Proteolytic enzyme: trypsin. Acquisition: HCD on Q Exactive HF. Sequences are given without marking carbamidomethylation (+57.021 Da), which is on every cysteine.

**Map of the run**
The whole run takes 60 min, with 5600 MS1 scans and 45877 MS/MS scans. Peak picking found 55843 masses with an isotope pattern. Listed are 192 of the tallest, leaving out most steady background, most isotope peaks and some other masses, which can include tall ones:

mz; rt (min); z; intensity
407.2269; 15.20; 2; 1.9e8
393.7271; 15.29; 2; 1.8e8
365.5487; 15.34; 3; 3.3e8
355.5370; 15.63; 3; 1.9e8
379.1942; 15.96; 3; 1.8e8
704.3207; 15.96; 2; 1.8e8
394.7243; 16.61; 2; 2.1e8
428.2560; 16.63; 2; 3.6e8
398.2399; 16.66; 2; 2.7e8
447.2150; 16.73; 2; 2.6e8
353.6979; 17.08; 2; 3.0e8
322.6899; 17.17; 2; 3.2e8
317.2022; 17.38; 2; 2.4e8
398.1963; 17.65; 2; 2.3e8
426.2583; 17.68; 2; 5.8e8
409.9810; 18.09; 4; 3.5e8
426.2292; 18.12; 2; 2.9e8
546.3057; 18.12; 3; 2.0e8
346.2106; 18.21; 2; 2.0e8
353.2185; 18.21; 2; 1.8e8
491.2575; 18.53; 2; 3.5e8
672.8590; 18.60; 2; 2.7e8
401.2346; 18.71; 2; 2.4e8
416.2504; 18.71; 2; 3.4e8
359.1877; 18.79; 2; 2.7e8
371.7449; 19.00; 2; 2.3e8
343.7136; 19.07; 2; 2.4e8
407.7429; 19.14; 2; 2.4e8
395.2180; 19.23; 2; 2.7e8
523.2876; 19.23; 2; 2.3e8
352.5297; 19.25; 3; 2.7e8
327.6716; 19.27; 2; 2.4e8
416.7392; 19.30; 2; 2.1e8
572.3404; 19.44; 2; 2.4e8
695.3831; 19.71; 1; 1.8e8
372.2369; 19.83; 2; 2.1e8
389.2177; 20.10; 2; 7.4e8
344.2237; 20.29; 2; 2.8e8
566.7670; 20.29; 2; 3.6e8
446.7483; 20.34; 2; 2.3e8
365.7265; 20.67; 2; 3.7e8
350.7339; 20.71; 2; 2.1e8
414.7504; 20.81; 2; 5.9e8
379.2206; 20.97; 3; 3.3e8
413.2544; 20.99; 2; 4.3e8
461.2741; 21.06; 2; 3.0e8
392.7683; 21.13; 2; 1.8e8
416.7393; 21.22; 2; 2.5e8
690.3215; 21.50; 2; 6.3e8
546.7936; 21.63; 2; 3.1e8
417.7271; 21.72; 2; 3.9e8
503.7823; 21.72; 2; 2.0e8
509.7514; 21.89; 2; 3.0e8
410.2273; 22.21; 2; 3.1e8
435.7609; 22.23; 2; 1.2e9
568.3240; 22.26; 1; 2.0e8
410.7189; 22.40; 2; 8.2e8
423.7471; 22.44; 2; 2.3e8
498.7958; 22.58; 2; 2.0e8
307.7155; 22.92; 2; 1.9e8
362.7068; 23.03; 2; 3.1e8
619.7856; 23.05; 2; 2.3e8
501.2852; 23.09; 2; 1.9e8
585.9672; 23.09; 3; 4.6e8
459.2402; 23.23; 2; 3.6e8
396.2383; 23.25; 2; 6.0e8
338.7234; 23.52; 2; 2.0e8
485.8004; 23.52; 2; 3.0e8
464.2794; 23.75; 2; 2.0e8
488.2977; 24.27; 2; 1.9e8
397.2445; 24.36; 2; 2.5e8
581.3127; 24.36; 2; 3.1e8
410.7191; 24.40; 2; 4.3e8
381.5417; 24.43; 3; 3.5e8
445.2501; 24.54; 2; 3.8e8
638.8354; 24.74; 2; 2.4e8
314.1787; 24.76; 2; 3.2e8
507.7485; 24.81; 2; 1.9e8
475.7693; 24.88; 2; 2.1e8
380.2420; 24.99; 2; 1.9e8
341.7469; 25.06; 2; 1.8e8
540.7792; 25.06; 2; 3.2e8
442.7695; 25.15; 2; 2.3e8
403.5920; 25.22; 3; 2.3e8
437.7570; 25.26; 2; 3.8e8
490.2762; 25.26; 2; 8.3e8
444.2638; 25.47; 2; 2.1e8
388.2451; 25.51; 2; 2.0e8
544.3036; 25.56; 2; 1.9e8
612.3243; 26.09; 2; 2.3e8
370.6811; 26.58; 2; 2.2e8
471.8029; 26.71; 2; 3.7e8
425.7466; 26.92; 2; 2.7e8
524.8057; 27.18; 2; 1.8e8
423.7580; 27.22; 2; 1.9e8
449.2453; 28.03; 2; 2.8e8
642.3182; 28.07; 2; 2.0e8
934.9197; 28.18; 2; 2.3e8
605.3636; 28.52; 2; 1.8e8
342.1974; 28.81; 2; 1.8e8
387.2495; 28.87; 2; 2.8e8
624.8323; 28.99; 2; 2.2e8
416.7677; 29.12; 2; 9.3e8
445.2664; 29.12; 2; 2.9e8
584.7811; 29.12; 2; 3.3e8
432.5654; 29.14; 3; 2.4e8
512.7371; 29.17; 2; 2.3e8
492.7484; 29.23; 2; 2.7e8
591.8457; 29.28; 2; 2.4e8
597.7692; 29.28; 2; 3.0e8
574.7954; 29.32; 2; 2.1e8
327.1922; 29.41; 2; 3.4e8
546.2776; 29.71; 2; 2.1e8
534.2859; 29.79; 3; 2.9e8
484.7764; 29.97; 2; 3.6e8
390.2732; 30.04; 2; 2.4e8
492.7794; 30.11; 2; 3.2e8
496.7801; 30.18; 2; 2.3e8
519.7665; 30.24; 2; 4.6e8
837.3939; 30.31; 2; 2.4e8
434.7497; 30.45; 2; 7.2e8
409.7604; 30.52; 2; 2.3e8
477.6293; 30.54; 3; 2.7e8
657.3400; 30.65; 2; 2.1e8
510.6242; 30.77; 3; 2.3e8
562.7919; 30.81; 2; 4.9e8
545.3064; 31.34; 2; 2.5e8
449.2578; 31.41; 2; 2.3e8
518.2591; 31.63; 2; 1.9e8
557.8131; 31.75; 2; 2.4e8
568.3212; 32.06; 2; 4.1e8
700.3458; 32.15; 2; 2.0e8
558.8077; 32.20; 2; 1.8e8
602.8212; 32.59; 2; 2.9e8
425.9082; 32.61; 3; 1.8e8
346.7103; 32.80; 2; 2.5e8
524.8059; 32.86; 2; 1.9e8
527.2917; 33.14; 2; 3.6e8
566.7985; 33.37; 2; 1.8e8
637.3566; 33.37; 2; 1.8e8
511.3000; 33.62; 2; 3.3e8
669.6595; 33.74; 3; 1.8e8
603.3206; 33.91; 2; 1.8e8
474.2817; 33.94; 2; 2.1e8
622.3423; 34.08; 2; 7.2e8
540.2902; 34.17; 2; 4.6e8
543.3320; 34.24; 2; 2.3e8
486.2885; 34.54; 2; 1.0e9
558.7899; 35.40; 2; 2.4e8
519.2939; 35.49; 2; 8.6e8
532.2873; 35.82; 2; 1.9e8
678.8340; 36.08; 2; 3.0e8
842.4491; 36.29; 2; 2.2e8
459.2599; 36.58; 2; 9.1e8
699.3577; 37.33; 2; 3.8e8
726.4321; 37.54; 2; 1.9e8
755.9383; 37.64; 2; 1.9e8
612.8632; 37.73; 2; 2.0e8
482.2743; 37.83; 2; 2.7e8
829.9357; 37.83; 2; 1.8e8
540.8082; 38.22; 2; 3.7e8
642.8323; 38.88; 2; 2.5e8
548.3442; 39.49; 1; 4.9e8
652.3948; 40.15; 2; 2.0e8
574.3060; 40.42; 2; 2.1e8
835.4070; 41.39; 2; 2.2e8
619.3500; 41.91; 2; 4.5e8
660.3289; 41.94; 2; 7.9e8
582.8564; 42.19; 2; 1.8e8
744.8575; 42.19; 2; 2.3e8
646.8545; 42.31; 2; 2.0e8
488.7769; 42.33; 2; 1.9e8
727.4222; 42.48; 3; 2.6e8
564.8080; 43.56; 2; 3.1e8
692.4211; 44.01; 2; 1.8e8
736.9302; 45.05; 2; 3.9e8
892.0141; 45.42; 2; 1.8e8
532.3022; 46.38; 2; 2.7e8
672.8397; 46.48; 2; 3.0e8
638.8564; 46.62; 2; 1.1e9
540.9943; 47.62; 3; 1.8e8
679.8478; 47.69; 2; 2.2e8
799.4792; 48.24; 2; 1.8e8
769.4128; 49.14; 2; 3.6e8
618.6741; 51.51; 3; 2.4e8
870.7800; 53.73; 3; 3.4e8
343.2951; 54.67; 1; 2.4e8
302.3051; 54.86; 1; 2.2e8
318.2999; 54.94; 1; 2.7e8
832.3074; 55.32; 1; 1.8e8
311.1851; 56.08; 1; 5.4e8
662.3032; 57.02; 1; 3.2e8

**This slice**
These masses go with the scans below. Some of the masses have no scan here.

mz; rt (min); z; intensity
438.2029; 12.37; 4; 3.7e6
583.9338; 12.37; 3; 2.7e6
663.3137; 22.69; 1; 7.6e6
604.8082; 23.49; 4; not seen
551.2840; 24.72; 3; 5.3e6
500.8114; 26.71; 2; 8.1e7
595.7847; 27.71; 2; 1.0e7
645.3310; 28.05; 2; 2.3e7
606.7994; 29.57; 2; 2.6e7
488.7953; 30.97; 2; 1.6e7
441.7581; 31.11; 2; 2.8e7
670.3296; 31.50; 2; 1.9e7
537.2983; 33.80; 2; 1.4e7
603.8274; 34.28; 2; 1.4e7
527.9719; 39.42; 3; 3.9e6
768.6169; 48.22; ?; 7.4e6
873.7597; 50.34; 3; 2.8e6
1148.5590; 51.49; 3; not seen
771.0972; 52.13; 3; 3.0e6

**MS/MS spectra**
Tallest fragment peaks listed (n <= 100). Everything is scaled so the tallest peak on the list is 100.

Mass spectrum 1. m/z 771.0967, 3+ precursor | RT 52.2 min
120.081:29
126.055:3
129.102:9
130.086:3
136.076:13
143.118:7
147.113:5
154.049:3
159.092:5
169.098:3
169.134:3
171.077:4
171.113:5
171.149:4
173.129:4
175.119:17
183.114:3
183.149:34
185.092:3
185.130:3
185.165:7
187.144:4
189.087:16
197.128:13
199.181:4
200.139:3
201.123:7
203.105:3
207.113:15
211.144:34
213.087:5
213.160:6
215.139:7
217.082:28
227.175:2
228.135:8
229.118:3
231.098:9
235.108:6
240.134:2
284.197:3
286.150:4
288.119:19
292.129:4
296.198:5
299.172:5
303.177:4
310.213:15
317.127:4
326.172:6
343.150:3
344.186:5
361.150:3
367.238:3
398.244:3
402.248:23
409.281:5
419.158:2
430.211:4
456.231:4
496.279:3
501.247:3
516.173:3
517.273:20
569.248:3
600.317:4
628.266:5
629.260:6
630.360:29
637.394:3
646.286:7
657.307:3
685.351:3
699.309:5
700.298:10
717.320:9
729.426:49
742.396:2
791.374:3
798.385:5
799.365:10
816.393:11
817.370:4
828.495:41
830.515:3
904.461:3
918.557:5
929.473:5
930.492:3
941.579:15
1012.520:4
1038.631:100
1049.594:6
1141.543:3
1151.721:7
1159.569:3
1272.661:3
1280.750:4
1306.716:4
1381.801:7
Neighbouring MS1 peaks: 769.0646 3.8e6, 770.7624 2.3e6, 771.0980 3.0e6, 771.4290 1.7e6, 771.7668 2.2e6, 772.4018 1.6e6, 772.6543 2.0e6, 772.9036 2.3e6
Fragment matches: 175.119 -> y1, 303.177 -> y2, 402.248 -> y3, 517.273 -> y4, 630.360 -> y5, 729.426 -> y6, 828.495 -> y7, 941.579 -> y8, 1038.631 -> y9, 1151.721 -> y10, 1280.750 -> y11, 1381.801 -> y12, 217.082 -> b2, 288.119 -> b3, 419.158 -> b4, 646.286 -> b6, 717.320 -> b7, 816.393 -> b8, 929.473 -> b9, 1159.569 -> b11, 1272.661 -> b12, 286.150 -> y2-NH3, 516.173 -> b5-NH3, 629.260 -> b6-NH3, 699.309 -> b7-H2O, 700.298 -> b7-NH3, 798.385 -> b8-H2O, 799.365 -> b8-NH3, 1012.520 -> b10-H2O, 189.087 -> a2, 143.118 -> internal AV-CO, 171.113 -> internal AV, 183.149 -> internal LP-CO, 185.130 -> internal LA, 185.165 -> internal VI-CO, 187.144 -> internal IT-CO, 197.128 -> internal IT-H2O, 200.139 -> internal NL-CO, 201.123 -> internal IN[Deamidated]-CO, 203.105 -> internal TE-CO, 211.144 -> internal LP, 213.087 -> internal TE-H2O, 213.160 -> internal VI, 215.139 -> internal IT, 228.135 -> internal NL, 229.118 -> internal IN[Deamidated], 231.098 -> internal TE, 284.197 -> internal LAV, 299.172 -> internal NLA, 310.213 -> internal PLV, 317.127 -> internal AMN, 409.281 -> internal PLVV, 430.211 -> internal AMNL, 637.394 -> internal PLVVIN[Deamidated]
Rank 1: SEAMNLAVITELPLVVIN[Deamidated]VQR via the M+1 peak, very likely, 90%

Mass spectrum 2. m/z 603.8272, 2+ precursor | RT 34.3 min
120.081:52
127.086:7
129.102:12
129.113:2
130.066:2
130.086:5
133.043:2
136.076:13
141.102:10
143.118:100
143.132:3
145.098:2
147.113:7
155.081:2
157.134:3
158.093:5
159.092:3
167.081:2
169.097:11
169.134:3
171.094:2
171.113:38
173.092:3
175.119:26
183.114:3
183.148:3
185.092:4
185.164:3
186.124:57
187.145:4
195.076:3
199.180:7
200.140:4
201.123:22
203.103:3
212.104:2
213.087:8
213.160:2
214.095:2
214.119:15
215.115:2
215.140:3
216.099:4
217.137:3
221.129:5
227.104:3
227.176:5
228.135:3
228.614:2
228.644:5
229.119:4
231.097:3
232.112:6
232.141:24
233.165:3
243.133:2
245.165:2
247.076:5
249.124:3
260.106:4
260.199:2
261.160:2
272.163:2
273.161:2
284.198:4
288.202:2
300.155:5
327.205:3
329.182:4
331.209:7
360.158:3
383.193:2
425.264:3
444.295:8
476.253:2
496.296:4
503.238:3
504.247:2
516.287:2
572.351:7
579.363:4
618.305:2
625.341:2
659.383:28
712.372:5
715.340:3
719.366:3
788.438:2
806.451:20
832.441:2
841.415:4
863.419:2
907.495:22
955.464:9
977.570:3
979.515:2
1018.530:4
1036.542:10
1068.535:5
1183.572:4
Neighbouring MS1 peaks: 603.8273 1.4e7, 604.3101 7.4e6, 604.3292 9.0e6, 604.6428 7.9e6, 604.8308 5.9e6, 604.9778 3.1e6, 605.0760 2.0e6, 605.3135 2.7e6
Fragment matches: 175.119 -> y1, 232.141 -> y2, 331.209 -> y3, 444.295 -> y4, 572.351 -> y5, 659.383 -> y6, 806.451 -> y7, 907.495 -> y8, 1036.542 -> y9, 171.113 -> b2, 300.155 -> b3, 158.093 -> y1-NH3, 215.115 -> y2-NH3, 788.438 -> y7-H2O, 1018.530 -> y9-H2O, 383.193 -> b4-H2O, 143.118 -> a2, 272.163 -> a3, 185.164 -> internal LV-CO, 203.103 -> internal ET-CO, 213.087 -> internal ET-H2O, 213.160 -> internal LV, 215.140 -> internal LE-CO, 216.099 -> internal SQ, 221.129 -> internal TF-CO, 231.097 -> internal ET, 243.133 -> internal LE, 249.124 -> internal TF, 329.182 -> internal SQL, 476.253 -> internal FSQL, 120.081 -> immonium F, 129.113 -> immonium R
Rank 1: GLETFSQLVGR, near certain, 99%

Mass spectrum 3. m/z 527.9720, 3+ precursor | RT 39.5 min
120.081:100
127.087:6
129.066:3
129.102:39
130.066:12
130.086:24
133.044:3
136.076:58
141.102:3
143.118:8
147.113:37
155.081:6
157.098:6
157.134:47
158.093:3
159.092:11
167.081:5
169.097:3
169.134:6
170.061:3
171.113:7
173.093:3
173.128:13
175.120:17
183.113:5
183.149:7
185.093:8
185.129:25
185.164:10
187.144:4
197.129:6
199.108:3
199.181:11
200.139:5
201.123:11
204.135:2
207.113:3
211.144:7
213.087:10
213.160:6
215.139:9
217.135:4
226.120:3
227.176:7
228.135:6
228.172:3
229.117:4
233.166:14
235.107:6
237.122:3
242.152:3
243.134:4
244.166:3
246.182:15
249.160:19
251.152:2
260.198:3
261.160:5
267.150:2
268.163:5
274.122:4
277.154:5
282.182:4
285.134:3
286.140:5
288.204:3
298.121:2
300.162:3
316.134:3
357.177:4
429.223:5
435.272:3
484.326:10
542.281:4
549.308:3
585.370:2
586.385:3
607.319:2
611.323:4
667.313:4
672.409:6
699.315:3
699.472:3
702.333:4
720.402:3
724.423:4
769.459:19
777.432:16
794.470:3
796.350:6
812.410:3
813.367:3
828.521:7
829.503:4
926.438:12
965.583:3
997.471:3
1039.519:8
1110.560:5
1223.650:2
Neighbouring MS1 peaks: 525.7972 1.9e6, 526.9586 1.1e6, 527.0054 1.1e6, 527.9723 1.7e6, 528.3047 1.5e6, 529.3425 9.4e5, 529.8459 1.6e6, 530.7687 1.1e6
Fragment matches: 147.113 -> y1, 246.182 -> y2, 699.472 -> y6, 828.521 -> y7, 965.583 -> y8, 185.129 -> b2, 1110.560 -> b10, 1223.650 -> b11, 129.102 -> y1-H2O, 130.086 -> y1-NH3, 228.172 -> y2-H2O, 157.134 -> a2, 242.152 -> internal ALG, 286.140 -> internal LGD, 357.177 -> internal ELN, 120.081 -> immonium F
Rank 1: LALGDFHELNIIVK, near certain, 99%

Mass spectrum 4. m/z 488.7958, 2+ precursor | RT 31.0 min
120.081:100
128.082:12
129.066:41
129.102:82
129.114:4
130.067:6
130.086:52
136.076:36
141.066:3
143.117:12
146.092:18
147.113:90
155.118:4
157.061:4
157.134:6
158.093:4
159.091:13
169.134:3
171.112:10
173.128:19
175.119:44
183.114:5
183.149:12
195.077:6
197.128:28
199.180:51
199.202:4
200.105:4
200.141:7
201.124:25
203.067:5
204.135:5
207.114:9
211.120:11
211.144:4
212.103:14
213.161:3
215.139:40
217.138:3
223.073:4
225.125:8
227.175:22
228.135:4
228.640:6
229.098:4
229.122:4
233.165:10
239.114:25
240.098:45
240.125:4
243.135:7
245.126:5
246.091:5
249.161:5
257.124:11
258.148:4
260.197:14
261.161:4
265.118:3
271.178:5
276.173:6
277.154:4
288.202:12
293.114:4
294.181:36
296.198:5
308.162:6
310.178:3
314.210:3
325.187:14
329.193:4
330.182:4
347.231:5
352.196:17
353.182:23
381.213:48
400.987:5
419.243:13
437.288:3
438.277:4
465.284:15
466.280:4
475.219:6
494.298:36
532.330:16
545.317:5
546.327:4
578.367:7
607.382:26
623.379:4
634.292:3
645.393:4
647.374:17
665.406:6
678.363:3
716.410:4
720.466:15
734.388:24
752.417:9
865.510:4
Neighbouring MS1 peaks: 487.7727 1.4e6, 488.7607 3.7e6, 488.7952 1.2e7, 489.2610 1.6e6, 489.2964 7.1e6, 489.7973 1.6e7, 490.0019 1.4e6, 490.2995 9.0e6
Fragment matches: 147.113 -> y1, 294.181 -> y2, 381.213 -> y3, 494.298 -> y4, 607.382 -> y5, 720.466 -> y6, 257.124 -> b2, 129.102 -> y1-H2O, 130.086 -> y1-NH3, 276.173 -> y2-H2O, 277.154 -> y2-NH3, 239.114 -> b2-H2O, 240.098 -> b2-NH3, 352.196 -> b3-H2O, 353.182 -> b3-NH3, 465.284 -> b4-H2O, 578.367 -> b5-H2O, 296.198 -> internal ILS-H2O, 314.210 -> internal ILS, 120.081 -> immonium F
Rank 1: QQIILSFK, near certain, 99%

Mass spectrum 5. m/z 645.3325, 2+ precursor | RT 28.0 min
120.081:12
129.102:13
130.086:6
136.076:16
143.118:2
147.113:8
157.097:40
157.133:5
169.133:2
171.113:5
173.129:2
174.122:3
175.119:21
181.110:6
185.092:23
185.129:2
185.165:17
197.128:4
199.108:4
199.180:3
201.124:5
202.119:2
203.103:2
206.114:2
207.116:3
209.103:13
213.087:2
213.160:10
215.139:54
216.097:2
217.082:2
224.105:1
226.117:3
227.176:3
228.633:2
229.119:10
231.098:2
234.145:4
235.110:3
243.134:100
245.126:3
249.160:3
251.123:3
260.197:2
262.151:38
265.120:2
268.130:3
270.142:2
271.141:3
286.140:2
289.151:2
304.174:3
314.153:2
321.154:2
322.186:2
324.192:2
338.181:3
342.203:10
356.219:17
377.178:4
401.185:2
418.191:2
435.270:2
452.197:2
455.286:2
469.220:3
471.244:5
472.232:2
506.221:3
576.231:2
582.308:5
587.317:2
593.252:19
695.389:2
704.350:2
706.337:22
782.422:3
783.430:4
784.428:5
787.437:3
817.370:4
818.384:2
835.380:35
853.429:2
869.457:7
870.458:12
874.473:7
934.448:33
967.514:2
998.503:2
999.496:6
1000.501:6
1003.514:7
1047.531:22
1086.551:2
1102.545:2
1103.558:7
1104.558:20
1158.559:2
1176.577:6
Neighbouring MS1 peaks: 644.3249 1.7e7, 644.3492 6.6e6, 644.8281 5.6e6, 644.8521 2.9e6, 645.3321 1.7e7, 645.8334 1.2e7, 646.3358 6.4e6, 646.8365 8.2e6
Fragment matches: 175.119 -> y1, 262.151 -> y2, 377.178 -> y3, 506.221 -> y4, 593.252 -> y5, 706.337 -> y6, 835.380 -> y7, 418.191 -> y7²⁺, 934.448 -> y8, 1047.531 -> y9, 1176.577 -> y10, 243.134 -> b2, 356.219 -> b3, 455.286 -> b4, 245.126 -> y2-NH3, 576.231 -> y5-NH3, 817.370 -> y7-H2O, 1158.559 -> y10-H2O, 215.139 -> a2, 173.129 -> internal IS-CO, 185.165 -> internal IV-CO, 201.124 -> internal IS, 213.160 -> internal IV, 217.082 -> internal SE, 229.119 -> internal VE, 324.192 -> internal EIV-H2O, 342.203 -> internal EIV, 471.244 -> internal EIVE
Rank 1: IEIVEISEDSR, near certain, 99%

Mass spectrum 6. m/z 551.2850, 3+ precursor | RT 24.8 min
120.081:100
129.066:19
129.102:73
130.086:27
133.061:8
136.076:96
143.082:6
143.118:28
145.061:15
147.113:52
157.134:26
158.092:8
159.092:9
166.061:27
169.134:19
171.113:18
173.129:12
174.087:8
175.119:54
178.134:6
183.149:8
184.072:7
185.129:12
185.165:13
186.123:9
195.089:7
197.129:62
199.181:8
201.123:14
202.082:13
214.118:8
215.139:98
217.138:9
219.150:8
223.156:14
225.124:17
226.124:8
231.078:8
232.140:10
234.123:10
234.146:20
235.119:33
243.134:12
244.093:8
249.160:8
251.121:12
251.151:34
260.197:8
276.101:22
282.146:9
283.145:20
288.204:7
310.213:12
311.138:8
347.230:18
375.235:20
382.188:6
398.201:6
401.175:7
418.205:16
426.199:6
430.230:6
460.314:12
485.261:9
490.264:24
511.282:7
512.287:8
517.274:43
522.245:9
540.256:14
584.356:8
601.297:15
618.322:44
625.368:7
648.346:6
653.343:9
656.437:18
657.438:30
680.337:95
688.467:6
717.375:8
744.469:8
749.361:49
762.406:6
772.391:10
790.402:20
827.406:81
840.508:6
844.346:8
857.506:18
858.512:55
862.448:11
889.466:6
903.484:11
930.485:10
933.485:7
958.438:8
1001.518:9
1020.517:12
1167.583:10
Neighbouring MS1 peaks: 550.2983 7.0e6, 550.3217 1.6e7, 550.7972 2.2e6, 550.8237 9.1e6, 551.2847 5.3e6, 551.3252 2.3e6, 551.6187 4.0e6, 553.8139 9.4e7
Fragment matches: 175.119 -> y1, 375.235 -> y3, 490.264 -> y4, 618.322 -> y5, 749.361 -> y6, 862.448 -> y7, 933.485 -> y8, 1020.517 -> y9, 1167.583 -> y10, 251.151 -> b2, 485.261 -> b4, 243.134 -> b4²⁺, 790.402 -> b7, 903.484 -> b8, 158.092 -> y1-NH3, 601.297 -> y5-NH3, 772.391 -> b7-H2O, 223.156 -> a2, 762.406 -> a7, 382.188 -> internal PHF, 540.256 -> internal PHFSA, 653.343 -> internal PHFSAI, 120.081 -> immonium F
Rank 1: LHPHFSAIMQDTVR, near certain, 99%

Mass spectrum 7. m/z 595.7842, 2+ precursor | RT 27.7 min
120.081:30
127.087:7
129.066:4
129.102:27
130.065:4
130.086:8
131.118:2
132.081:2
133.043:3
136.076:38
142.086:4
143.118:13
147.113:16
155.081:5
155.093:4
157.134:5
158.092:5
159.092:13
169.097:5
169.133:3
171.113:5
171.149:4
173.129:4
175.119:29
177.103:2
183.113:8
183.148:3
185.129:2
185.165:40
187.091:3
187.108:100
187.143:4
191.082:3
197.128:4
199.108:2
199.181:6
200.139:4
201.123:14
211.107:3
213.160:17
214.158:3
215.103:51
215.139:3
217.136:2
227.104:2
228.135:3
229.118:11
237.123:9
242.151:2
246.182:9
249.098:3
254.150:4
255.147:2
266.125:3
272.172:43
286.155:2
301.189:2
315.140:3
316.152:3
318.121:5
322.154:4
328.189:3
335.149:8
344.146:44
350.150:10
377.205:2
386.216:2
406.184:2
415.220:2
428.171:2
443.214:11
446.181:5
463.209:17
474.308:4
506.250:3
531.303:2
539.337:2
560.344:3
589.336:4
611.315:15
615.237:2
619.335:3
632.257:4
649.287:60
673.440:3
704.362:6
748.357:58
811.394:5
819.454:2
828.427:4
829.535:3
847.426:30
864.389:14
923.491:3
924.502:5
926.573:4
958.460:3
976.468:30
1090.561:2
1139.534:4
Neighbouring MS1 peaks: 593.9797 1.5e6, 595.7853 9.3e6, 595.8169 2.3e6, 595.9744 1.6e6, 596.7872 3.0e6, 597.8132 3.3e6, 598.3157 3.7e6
Fragment matches: 175.119 -> y1, 335.149 -> y2, 463.209 -> y3, 649.287 -> y4, 748.357 -> y5, 847.426 -> y6, 976.468 -> y7, 215.103 -> b2, 344.146 -> b3, 443.214 -> b4, 158.092 -> y1-NH3, 318.121 -> y2-NH3, 446.181 -> y3-NH3, 632.257 -> y4-NH3, 958.460 -> y7-H2O, 187.108 -> a2, 316.152 -> a3, 415.220 -> a4, 201.123 -> internal VE-CO, 211.107 -> internal VE-H2O, 229.118 -> internal VE, 286.155 -> internal VW, 328.189 -> internal VEV, 133.043 -> immonium C(cam), 159.092 -> immonium W
Rank 1: DVEVVWQCR, near certain, 99%

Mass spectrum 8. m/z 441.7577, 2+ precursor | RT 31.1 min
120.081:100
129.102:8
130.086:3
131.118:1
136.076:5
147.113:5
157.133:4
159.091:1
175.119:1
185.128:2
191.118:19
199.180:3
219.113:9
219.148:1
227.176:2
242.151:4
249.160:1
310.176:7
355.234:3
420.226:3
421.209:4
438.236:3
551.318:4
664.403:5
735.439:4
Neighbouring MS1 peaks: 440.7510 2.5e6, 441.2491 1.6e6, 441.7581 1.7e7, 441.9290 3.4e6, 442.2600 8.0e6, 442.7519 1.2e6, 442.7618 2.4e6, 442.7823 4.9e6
Fragment matches: 147.113 -> y1, 310.176 -> y2, 438.236 -> y3, 551.318 -> y4, 664.403 -> y5, 735.439 -> y6, 219.113 -> b2, 129.102 -> y1-H2O, 130.086 -> y1-NH3, 420.226 -> y3-H2O, 421.209 -> y3-NH3, 191.118 -> a2, 157.133 -> internal AL-CO, 185.128 -> internal AL, 199.180 -> internal LL-CO, 227.176 -> internal LL, 242.151 -> internal LQ, 355.234 -> internal LLQ, 120.081 -> immonium F, 136.076 -> immonium Y
Rank 1: FALLQYK, near certain, 99%

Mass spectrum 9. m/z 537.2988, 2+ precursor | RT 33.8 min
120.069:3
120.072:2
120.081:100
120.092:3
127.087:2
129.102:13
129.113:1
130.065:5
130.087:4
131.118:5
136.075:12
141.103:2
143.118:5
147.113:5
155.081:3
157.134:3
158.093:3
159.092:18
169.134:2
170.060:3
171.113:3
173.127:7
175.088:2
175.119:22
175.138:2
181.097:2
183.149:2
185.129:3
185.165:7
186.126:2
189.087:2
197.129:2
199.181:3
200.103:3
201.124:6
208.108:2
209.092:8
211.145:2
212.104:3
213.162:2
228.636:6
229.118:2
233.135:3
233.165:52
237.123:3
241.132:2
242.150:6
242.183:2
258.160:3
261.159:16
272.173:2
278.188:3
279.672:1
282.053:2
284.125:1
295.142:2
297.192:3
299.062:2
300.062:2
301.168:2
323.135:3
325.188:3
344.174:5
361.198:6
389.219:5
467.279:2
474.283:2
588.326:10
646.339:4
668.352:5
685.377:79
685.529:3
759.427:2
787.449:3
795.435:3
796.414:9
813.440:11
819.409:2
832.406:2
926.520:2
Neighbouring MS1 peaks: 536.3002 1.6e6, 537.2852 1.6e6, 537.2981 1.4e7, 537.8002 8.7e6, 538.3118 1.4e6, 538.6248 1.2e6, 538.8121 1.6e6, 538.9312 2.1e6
Fragment matches: 175.119 -> y1, 361.198 -> y2, 474.283 -> y3, 588.326 -> y5, 685.377 -> y6, 813.440 -> y7, 926.520 -> y8, 261.159 -> b2, 389.219 -> b3, 158.093 -> y1-NH3, 344.174 -> y2-NH3, 668.352 -> y6-NH3, 796.414 -> y7-NH3, 233.165 -> a2, 127.087 -> internal PG-CO, 143.118 -> internal GL-CO, 155.081 -> internal PG, 171.113 -> internal GL, 212.104 -> internal PGG, 242.150 -> internal LQ, 325.188 -> internal PGGL, 120.081 -> immonium F, 129.113 -> immonium R, 159.092 -> immonium W
Rank 1: FLQPGGLWR, near certain, 99%

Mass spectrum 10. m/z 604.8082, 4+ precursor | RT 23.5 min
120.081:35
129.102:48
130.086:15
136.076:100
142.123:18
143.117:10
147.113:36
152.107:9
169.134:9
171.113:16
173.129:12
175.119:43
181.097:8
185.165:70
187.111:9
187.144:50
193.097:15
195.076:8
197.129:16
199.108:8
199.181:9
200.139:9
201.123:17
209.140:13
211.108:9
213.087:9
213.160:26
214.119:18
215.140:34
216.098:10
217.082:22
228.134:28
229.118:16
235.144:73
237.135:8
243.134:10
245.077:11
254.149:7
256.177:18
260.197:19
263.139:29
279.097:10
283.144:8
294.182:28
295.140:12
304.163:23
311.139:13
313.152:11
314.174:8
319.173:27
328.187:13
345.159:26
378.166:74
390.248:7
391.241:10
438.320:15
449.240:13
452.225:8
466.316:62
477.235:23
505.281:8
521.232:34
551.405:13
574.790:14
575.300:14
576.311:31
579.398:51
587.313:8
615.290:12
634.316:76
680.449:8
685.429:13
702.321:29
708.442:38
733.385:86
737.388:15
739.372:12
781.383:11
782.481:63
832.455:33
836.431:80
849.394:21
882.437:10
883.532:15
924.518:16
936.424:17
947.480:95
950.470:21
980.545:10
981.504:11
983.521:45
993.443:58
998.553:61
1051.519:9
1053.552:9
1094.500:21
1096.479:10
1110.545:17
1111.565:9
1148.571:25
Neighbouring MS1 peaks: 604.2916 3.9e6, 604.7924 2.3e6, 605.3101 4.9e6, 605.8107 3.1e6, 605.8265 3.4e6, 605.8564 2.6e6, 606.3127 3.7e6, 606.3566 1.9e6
Fragment matches: 175.119 -> y1, 390.248 -> y3, 576.311 -> y5, 739.372 -> y6, 836.431 -> y7, 950.470 -> y8, 1051.519 -> y9, 1148.571 -> y10, 574.790 -> y10²⁺, 256.177 -> b2, 466.316 -> b4, 579.398 -> b5, 708.442 -> b6, 924.518 -> b8, 1053.552 -> b9, 187.111 -> y3-NH3²⁺, 120.081 -> b2-NH3²⁺, 438.320 -> a4, 551.405 -> a5, 680.449 -> a6, 295.140 -> internal TNP-H2O, 313.152 -> internal TNP, 136.076 -> immonium Y
Rank 1: RVPILETDETNPTNPYGESKR, near certain, 99%
Likely also present: LTGSFSYYNR, charge 2, m/z 604.29; its peaks: 215.140 -> b2, 452.225 -> y3, 615.290 -> y4, 702.321 -> y5, 849.394 -> y6, 936.424 -> y7, 993.443 -> y8, 1094.500 -> y9

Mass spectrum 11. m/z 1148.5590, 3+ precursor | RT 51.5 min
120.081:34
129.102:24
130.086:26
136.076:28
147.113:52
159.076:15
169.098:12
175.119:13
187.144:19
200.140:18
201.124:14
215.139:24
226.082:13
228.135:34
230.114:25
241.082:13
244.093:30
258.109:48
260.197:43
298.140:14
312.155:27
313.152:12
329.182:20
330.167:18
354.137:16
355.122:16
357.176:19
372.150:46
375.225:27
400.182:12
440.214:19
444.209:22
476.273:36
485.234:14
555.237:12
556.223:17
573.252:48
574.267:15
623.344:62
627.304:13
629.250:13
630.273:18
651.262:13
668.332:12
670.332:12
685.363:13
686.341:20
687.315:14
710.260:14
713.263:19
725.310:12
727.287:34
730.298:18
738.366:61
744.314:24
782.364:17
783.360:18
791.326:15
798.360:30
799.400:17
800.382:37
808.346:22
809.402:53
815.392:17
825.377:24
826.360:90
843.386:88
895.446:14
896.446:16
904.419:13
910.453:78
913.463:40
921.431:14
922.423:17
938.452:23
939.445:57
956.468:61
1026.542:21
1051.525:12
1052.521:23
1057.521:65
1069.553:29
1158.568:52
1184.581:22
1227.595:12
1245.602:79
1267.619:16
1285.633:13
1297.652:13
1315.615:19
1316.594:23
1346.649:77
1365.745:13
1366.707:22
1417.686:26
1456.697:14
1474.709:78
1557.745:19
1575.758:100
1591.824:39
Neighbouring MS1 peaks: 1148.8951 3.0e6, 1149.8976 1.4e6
Fragment matches: 147.113 -> y1, 260.197 -> y2, 375.225 -> y3, 476.273 -> y4, 623.344 -> y5, 738.366 -> y6, 809.402 -> y7, 910.453 -> y8, 1057.521 -> y9, 1158.568 -> y10, 1245.602 -> y11, 1346.649 -> y12, 1417.686 -> y13, 1474.709 -> y14, 1575.758 -> y15, 215.139 -> b2, 330.167 -> b3, 444.209 -> b4, 573.252 -> b5, 630.273 -> b6, 744.314 -> b7, 843.386 -> b8, 956.468 -> b9, 1069.553 -> b10, 1184.581 -> b11, 1285.633 -> b12, 129.102 -> y1-H2O, 130.086 -> y1-NH3, 1227.595 -> y11-H2O, 1456.697 -> y14-H2O, 312.155 -> b3-H2O, 555.237 -> b5-H2O, 556.223 -> b5-NH3, 727.287 -> b7-NH3, 825.377 -> b8-H2O, 826.360 -> b8-NH3, 938.452 -> b9-H2O, 939.445 -> b9-NH3, 1052.521 -> b10-NH3, 1267.619 -> b12-H2O, 187.144 -> a2, 815.392 -> a8, 159.076 -> internal TG, 200.140 -> internal VQ-CO, 201.124 -> internal TV, 226.082 -> internal NE-H2O, 228.135 -> internal VQ, 230.114 -> internal TGA, 244.093 -> internal NE, 258.109 -> internal QE, 329.182 -> internal TVQ, 357.176 -> internal VQE, 372.150 -> internal QEN, 400.182 -> internal EGNV, 485.234 -> internal QENI, 120.081 -> immonium F
Rank 1: LTDNEGNVILDTVQENITGATSTFTADFTDIK, near certain, 99%

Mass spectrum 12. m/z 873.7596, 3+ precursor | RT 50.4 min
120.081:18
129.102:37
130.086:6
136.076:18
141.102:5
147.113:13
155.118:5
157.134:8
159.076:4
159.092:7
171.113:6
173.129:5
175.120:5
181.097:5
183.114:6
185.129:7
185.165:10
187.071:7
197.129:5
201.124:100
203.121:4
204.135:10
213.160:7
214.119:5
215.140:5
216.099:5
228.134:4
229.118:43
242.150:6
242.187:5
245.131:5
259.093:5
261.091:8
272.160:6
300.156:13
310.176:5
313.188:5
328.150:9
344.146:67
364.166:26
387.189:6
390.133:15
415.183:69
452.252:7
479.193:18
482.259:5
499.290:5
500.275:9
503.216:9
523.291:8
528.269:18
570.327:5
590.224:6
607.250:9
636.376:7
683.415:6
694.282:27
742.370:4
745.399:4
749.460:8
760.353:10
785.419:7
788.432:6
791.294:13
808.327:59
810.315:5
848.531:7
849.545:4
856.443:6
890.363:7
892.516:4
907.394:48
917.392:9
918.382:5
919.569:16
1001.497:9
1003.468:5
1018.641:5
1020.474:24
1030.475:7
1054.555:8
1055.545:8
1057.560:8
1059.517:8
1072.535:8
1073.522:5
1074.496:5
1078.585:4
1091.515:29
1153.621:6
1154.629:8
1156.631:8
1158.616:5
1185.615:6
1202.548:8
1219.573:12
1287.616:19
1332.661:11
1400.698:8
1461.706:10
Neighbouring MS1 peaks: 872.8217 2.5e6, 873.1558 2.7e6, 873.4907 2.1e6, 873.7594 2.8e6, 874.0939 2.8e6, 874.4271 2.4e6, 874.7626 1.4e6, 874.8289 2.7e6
Fragment matches: 147.113 -> y1, 204.135 -> y2, 364.166 -> y3, 479.193 -> y4, 607.250 -> y5, 694.282 -> y6, 808.327 -> y7, 907.394 -> y8, 1020.474 -> y9, 1091.515 -> y10, 1219.573 -> y11, 1332.661 -> y12, 1461.706 -> y13, 229.118 -> b2, 344.146 -> b3, 415.183 -> b4, 528.269 -> b5, 917.392 -> b8, 1030.475 -> b9, 1287.616 -> b11, 1400.698 -> b12, 129.102 -> y1-H2O, 130.086 -> y1-NH3, 590.224 -> y5-NH3, 791.294 -> y7-NH3, 890.363 -> y8-NH3, 1074.496 -> y10-NH3, 1202.548 -> y11-NH3, 201.124 -> a2, 387.189 -> a4, 500.275 -> a5, 157.134 -> internal AI-CO, 159.076 -> internal DA-CO, 185.129 -> internal AI, 185.165 -> internal LV-CO, 187.071 -> internal DA, 213.160 -> internal LV, 214.119 -> internal VN, 216.099 -> internal SQ, 242.150 -> internal LQ, 242.187 -> internal LK, 245.131 -> internal IM, 259.093 -> internal EE, 261.091 -> internal ME, 300.156 -> internal IDA, 313.188 -> internal LQA, 390.133 -> internal MEE, 499.290 -> internal KELQ, 503.216 -> internal IMEE
Rank 1: DIDAIMEELKELQALVNSQDCGK, near certain, 99%

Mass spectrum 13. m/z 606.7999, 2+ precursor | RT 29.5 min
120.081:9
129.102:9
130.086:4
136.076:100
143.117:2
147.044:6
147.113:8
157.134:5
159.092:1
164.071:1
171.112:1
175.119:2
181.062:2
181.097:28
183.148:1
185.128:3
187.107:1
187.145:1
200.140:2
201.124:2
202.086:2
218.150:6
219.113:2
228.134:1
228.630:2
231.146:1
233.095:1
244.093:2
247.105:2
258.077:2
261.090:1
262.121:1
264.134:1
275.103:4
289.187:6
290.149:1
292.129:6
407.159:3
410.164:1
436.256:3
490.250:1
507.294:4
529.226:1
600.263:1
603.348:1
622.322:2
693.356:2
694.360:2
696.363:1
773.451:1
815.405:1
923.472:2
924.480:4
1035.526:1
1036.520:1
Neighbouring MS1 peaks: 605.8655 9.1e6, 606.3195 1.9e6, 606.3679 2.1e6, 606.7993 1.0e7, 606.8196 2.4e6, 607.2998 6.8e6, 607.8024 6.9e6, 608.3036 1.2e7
Fragment matches: 147.113 -> y1, 218.150 -> y2, 289.187 -> y3, 436.256 -> y4, 507.294 -> y5, 622.322 -> y6, 693.356 -> y7, 292.129 -> b2, 407.159 -> b3, 129.102 -> y1-H2O, 130.086 -> y1-NH3, 200.140 -> y2-H2O, 201.124 -> y2-NH3, 275.103 -> b2-NH3, 264.134 -> a2, 157.134 -> internal LA-CO, 185.128 -> internal LA, 219.113 -> internal AF, 244.093 -> internal QD, 290.149 -> internal AFA, 120.081 -> immonium F, 136.076 -> immonium Y
Rank 1: YQDLADAFAAK, near certain, 99%

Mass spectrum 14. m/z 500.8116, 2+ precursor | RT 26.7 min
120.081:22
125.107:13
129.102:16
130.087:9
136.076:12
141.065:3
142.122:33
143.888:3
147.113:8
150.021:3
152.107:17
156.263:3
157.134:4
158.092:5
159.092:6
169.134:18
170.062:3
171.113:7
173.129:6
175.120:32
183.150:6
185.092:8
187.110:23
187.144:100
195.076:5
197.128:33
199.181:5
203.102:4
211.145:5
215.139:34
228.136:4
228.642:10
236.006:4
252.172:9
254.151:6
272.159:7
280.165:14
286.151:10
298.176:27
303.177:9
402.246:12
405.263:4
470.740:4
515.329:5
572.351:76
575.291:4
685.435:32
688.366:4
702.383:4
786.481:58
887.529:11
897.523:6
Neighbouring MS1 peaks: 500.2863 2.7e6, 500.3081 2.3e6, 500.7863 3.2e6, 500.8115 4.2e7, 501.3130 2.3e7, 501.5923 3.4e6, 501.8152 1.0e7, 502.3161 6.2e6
Fragment matches: 175.120 -> y1, 303.177 -> y2, 402.246 -> y3, 515.329 -> y4, 572.351 -> y5, 685.435 -> y6, 786.481 -> y7, 887.529 -> y8, 215.139 -> b2, 158.092 -> y1-NH3, 286.151 -> y2-NH3, 197.128 -> b2-H2O, 298.176 -> b3-H2O, 187.144 -> a2, 171.113 -> internal LG, 185.092 -> internal TT-H2O, 203.102 -> internal TT, 228.136 -> internal VQ, 254.151 -> internal TLG-H2O, 272.159 -> internal TLG
Rank 1: LTTLGLVQR, near certain, 99%

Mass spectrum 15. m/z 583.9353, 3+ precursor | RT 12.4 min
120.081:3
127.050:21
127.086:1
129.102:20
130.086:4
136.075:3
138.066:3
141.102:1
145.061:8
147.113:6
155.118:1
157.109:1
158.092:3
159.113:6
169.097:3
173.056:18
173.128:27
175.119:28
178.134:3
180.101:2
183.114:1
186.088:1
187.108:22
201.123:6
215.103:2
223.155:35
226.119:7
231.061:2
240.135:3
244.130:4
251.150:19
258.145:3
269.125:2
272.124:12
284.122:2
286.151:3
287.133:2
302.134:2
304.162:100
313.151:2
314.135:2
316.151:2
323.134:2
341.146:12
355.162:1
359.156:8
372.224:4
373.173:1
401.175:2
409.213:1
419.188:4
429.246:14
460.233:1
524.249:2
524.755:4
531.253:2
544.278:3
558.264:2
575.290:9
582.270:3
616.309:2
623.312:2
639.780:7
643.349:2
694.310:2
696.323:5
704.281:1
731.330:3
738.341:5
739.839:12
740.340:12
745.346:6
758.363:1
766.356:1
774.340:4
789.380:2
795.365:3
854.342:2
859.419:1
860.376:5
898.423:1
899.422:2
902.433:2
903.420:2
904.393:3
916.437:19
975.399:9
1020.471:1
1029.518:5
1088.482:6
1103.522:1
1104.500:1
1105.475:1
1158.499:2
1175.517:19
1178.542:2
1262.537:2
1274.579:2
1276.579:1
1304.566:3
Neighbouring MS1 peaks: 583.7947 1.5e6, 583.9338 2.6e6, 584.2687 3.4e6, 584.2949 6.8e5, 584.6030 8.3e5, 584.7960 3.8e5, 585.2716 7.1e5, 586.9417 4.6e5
Fragment matches: 175.119 -> y1, 304.162 -> y2, 419.188 -> y3, 575.290 -> y4, 460.233 -> y7²⁺, 524.755 -> y8²⁺, 582.270 -> y9²⁺, 639.780 -> y10²⁺, 696.323 -> y11²⁺, 739.839 -> y12²⁺, 789.380 -> y13²⁺, 173.056 -> b2, 272.124 -> b3, 359.156 -> b4, 1175.517 -> b11, 157.109 -> y1-H2O, 158.092 -> y1-NH3, 286.151 -> y2-H2O, 287.133 -> y2-NH3, 401.175 -> y3-H2O, 558.264 -> y4-NH3, 774.340 -> y6-NH3, 902.433 -> y7-NH3, 731.330 -> y12-NH3²⁺, 341.146 -> b4-H2O, 145.061 -> a2, 244.130 -> a3, 159.113 -> internal VS-CO, 169.097 -> internal VS-H2O, 173.128 -> internal SI-CO, 183.114 -> internal SI-H2O, 187.108 -> internal VS, 201.123 -> internal SI, 215.103 -> internal DV, 231.061 -> internal DD, 240.135 -> internal EK-H2O, 258.145 -> internal EK, 284.122 -> internal DVS-H2O, 302.134 -> internal DVS, 316.151 -> internal SID, 355.162 -> internal DEK-H2O, 373.173 -> internal DEK, 740.340 -> y12²⁺ isotope
Rank 1: GDVSIDDEKTDRDER, near certain, 99%

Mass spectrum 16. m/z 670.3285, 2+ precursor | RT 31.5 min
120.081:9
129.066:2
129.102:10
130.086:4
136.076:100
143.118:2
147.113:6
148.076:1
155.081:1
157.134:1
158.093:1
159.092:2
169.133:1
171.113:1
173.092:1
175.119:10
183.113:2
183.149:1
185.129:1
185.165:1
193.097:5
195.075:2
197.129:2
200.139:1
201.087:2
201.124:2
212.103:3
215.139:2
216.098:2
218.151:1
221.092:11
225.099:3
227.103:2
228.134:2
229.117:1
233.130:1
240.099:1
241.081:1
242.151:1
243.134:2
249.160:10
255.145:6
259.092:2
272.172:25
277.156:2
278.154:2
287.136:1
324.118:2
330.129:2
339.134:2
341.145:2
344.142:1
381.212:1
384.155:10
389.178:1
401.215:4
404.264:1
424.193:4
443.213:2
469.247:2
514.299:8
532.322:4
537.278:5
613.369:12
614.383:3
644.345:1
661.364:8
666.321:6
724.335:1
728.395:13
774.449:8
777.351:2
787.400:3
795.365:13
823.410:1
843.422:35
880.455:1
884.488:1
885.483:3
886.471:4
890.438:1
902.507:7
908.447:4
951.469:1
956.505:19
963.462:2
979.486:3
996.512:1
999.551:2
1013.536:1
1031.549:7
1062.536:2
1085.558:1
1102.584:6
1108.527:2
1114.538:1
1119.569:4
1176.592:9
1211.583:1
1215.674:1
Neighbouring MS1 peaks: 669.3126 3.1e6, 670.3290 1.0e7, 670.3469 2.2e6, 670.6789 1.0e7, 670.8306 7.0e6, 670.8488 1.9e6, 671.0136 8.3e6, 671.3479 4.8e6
Fragment matches: 175.119 -> y1, 272.172 -> y2, 401.215 -> y3, 514.299 -> y4, 613.369 -> y5, 728.395 -> y6, 843.422 -> y7, 956.505 -> y8, 1119.569 -> y9, 1176.592 -> y10, 221.092 -> b2, 384.155 -> b3, 158.093 -> y1-NH3, 255.145 -> y2-NH3, 193.097 -> a2, 201.124 -> internal ID-CO, 215.139 -> internal IE-CO, 227.103 -> internal EP, 229.117 -> internal ID, 243.134 -> internal IE, 249.160 -> internal YI-CO, 277.156 -> internal YI, 330.129 -> internal DDV, 443.213 -> internal IDDV, 136.076 -> immonium Y
Rank 1: YGYIDDVIEPR, near certain, 99%
Likely also present: HSQAIEELAEQLEQTKR, charge 3, m/z 670.68; its peaks: 225.099 -> b2, 404.264 -> y3, 424.193 -> b4, 532.322 -> y4, 537.278 -> b5, 661.364 -> y5, 666.321 -> b6, 774.449 -> y6, 795.365 -> b7, 902.507 -> y7, 908.447 -> b8, 979.486 -> b9, 1031.549 -> y8, 1102.584 -> y9, 1108.527 -> b10, 1215.674 -> y10

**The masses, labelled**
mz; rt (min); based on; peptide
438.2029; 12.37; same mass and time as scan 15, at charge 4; GDVSIDDEKTDRDER
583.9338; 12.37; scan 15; GDVSIDDEKTDRDER
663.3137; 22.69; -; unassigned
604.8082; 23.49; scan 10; RVPILETDETNPTNPYGESKR
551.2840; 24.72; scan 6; LHPHFSAIMQDTVR
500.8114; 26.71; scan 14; LTTLGLVQR
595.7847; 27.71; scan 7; DVEVVWQCR
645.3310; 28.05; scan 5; IEIVEISEDSR
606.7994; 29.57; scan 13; YQDLADAFAAK
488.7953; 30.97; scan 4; QQIILSFK
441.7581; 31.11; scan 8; FALLQYK
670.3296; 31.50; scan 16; YGYIDDVIEPR
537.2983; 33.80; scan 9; FLQPGGLWR
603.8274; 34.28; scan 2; GLETFSQLVGR
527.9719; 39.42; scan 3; LALGDFHELNIIVK
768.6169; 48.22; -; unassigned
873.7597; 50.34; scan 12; DIDAIMEELKELQALVNSQDCGK
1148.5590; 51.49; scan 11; LTDNEGNVILDTVQENITGATSTFTADFTDIK
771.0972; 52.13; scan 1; SEAMNLAVITELPLVVIN[Deamidated]VQR via the M+1 peak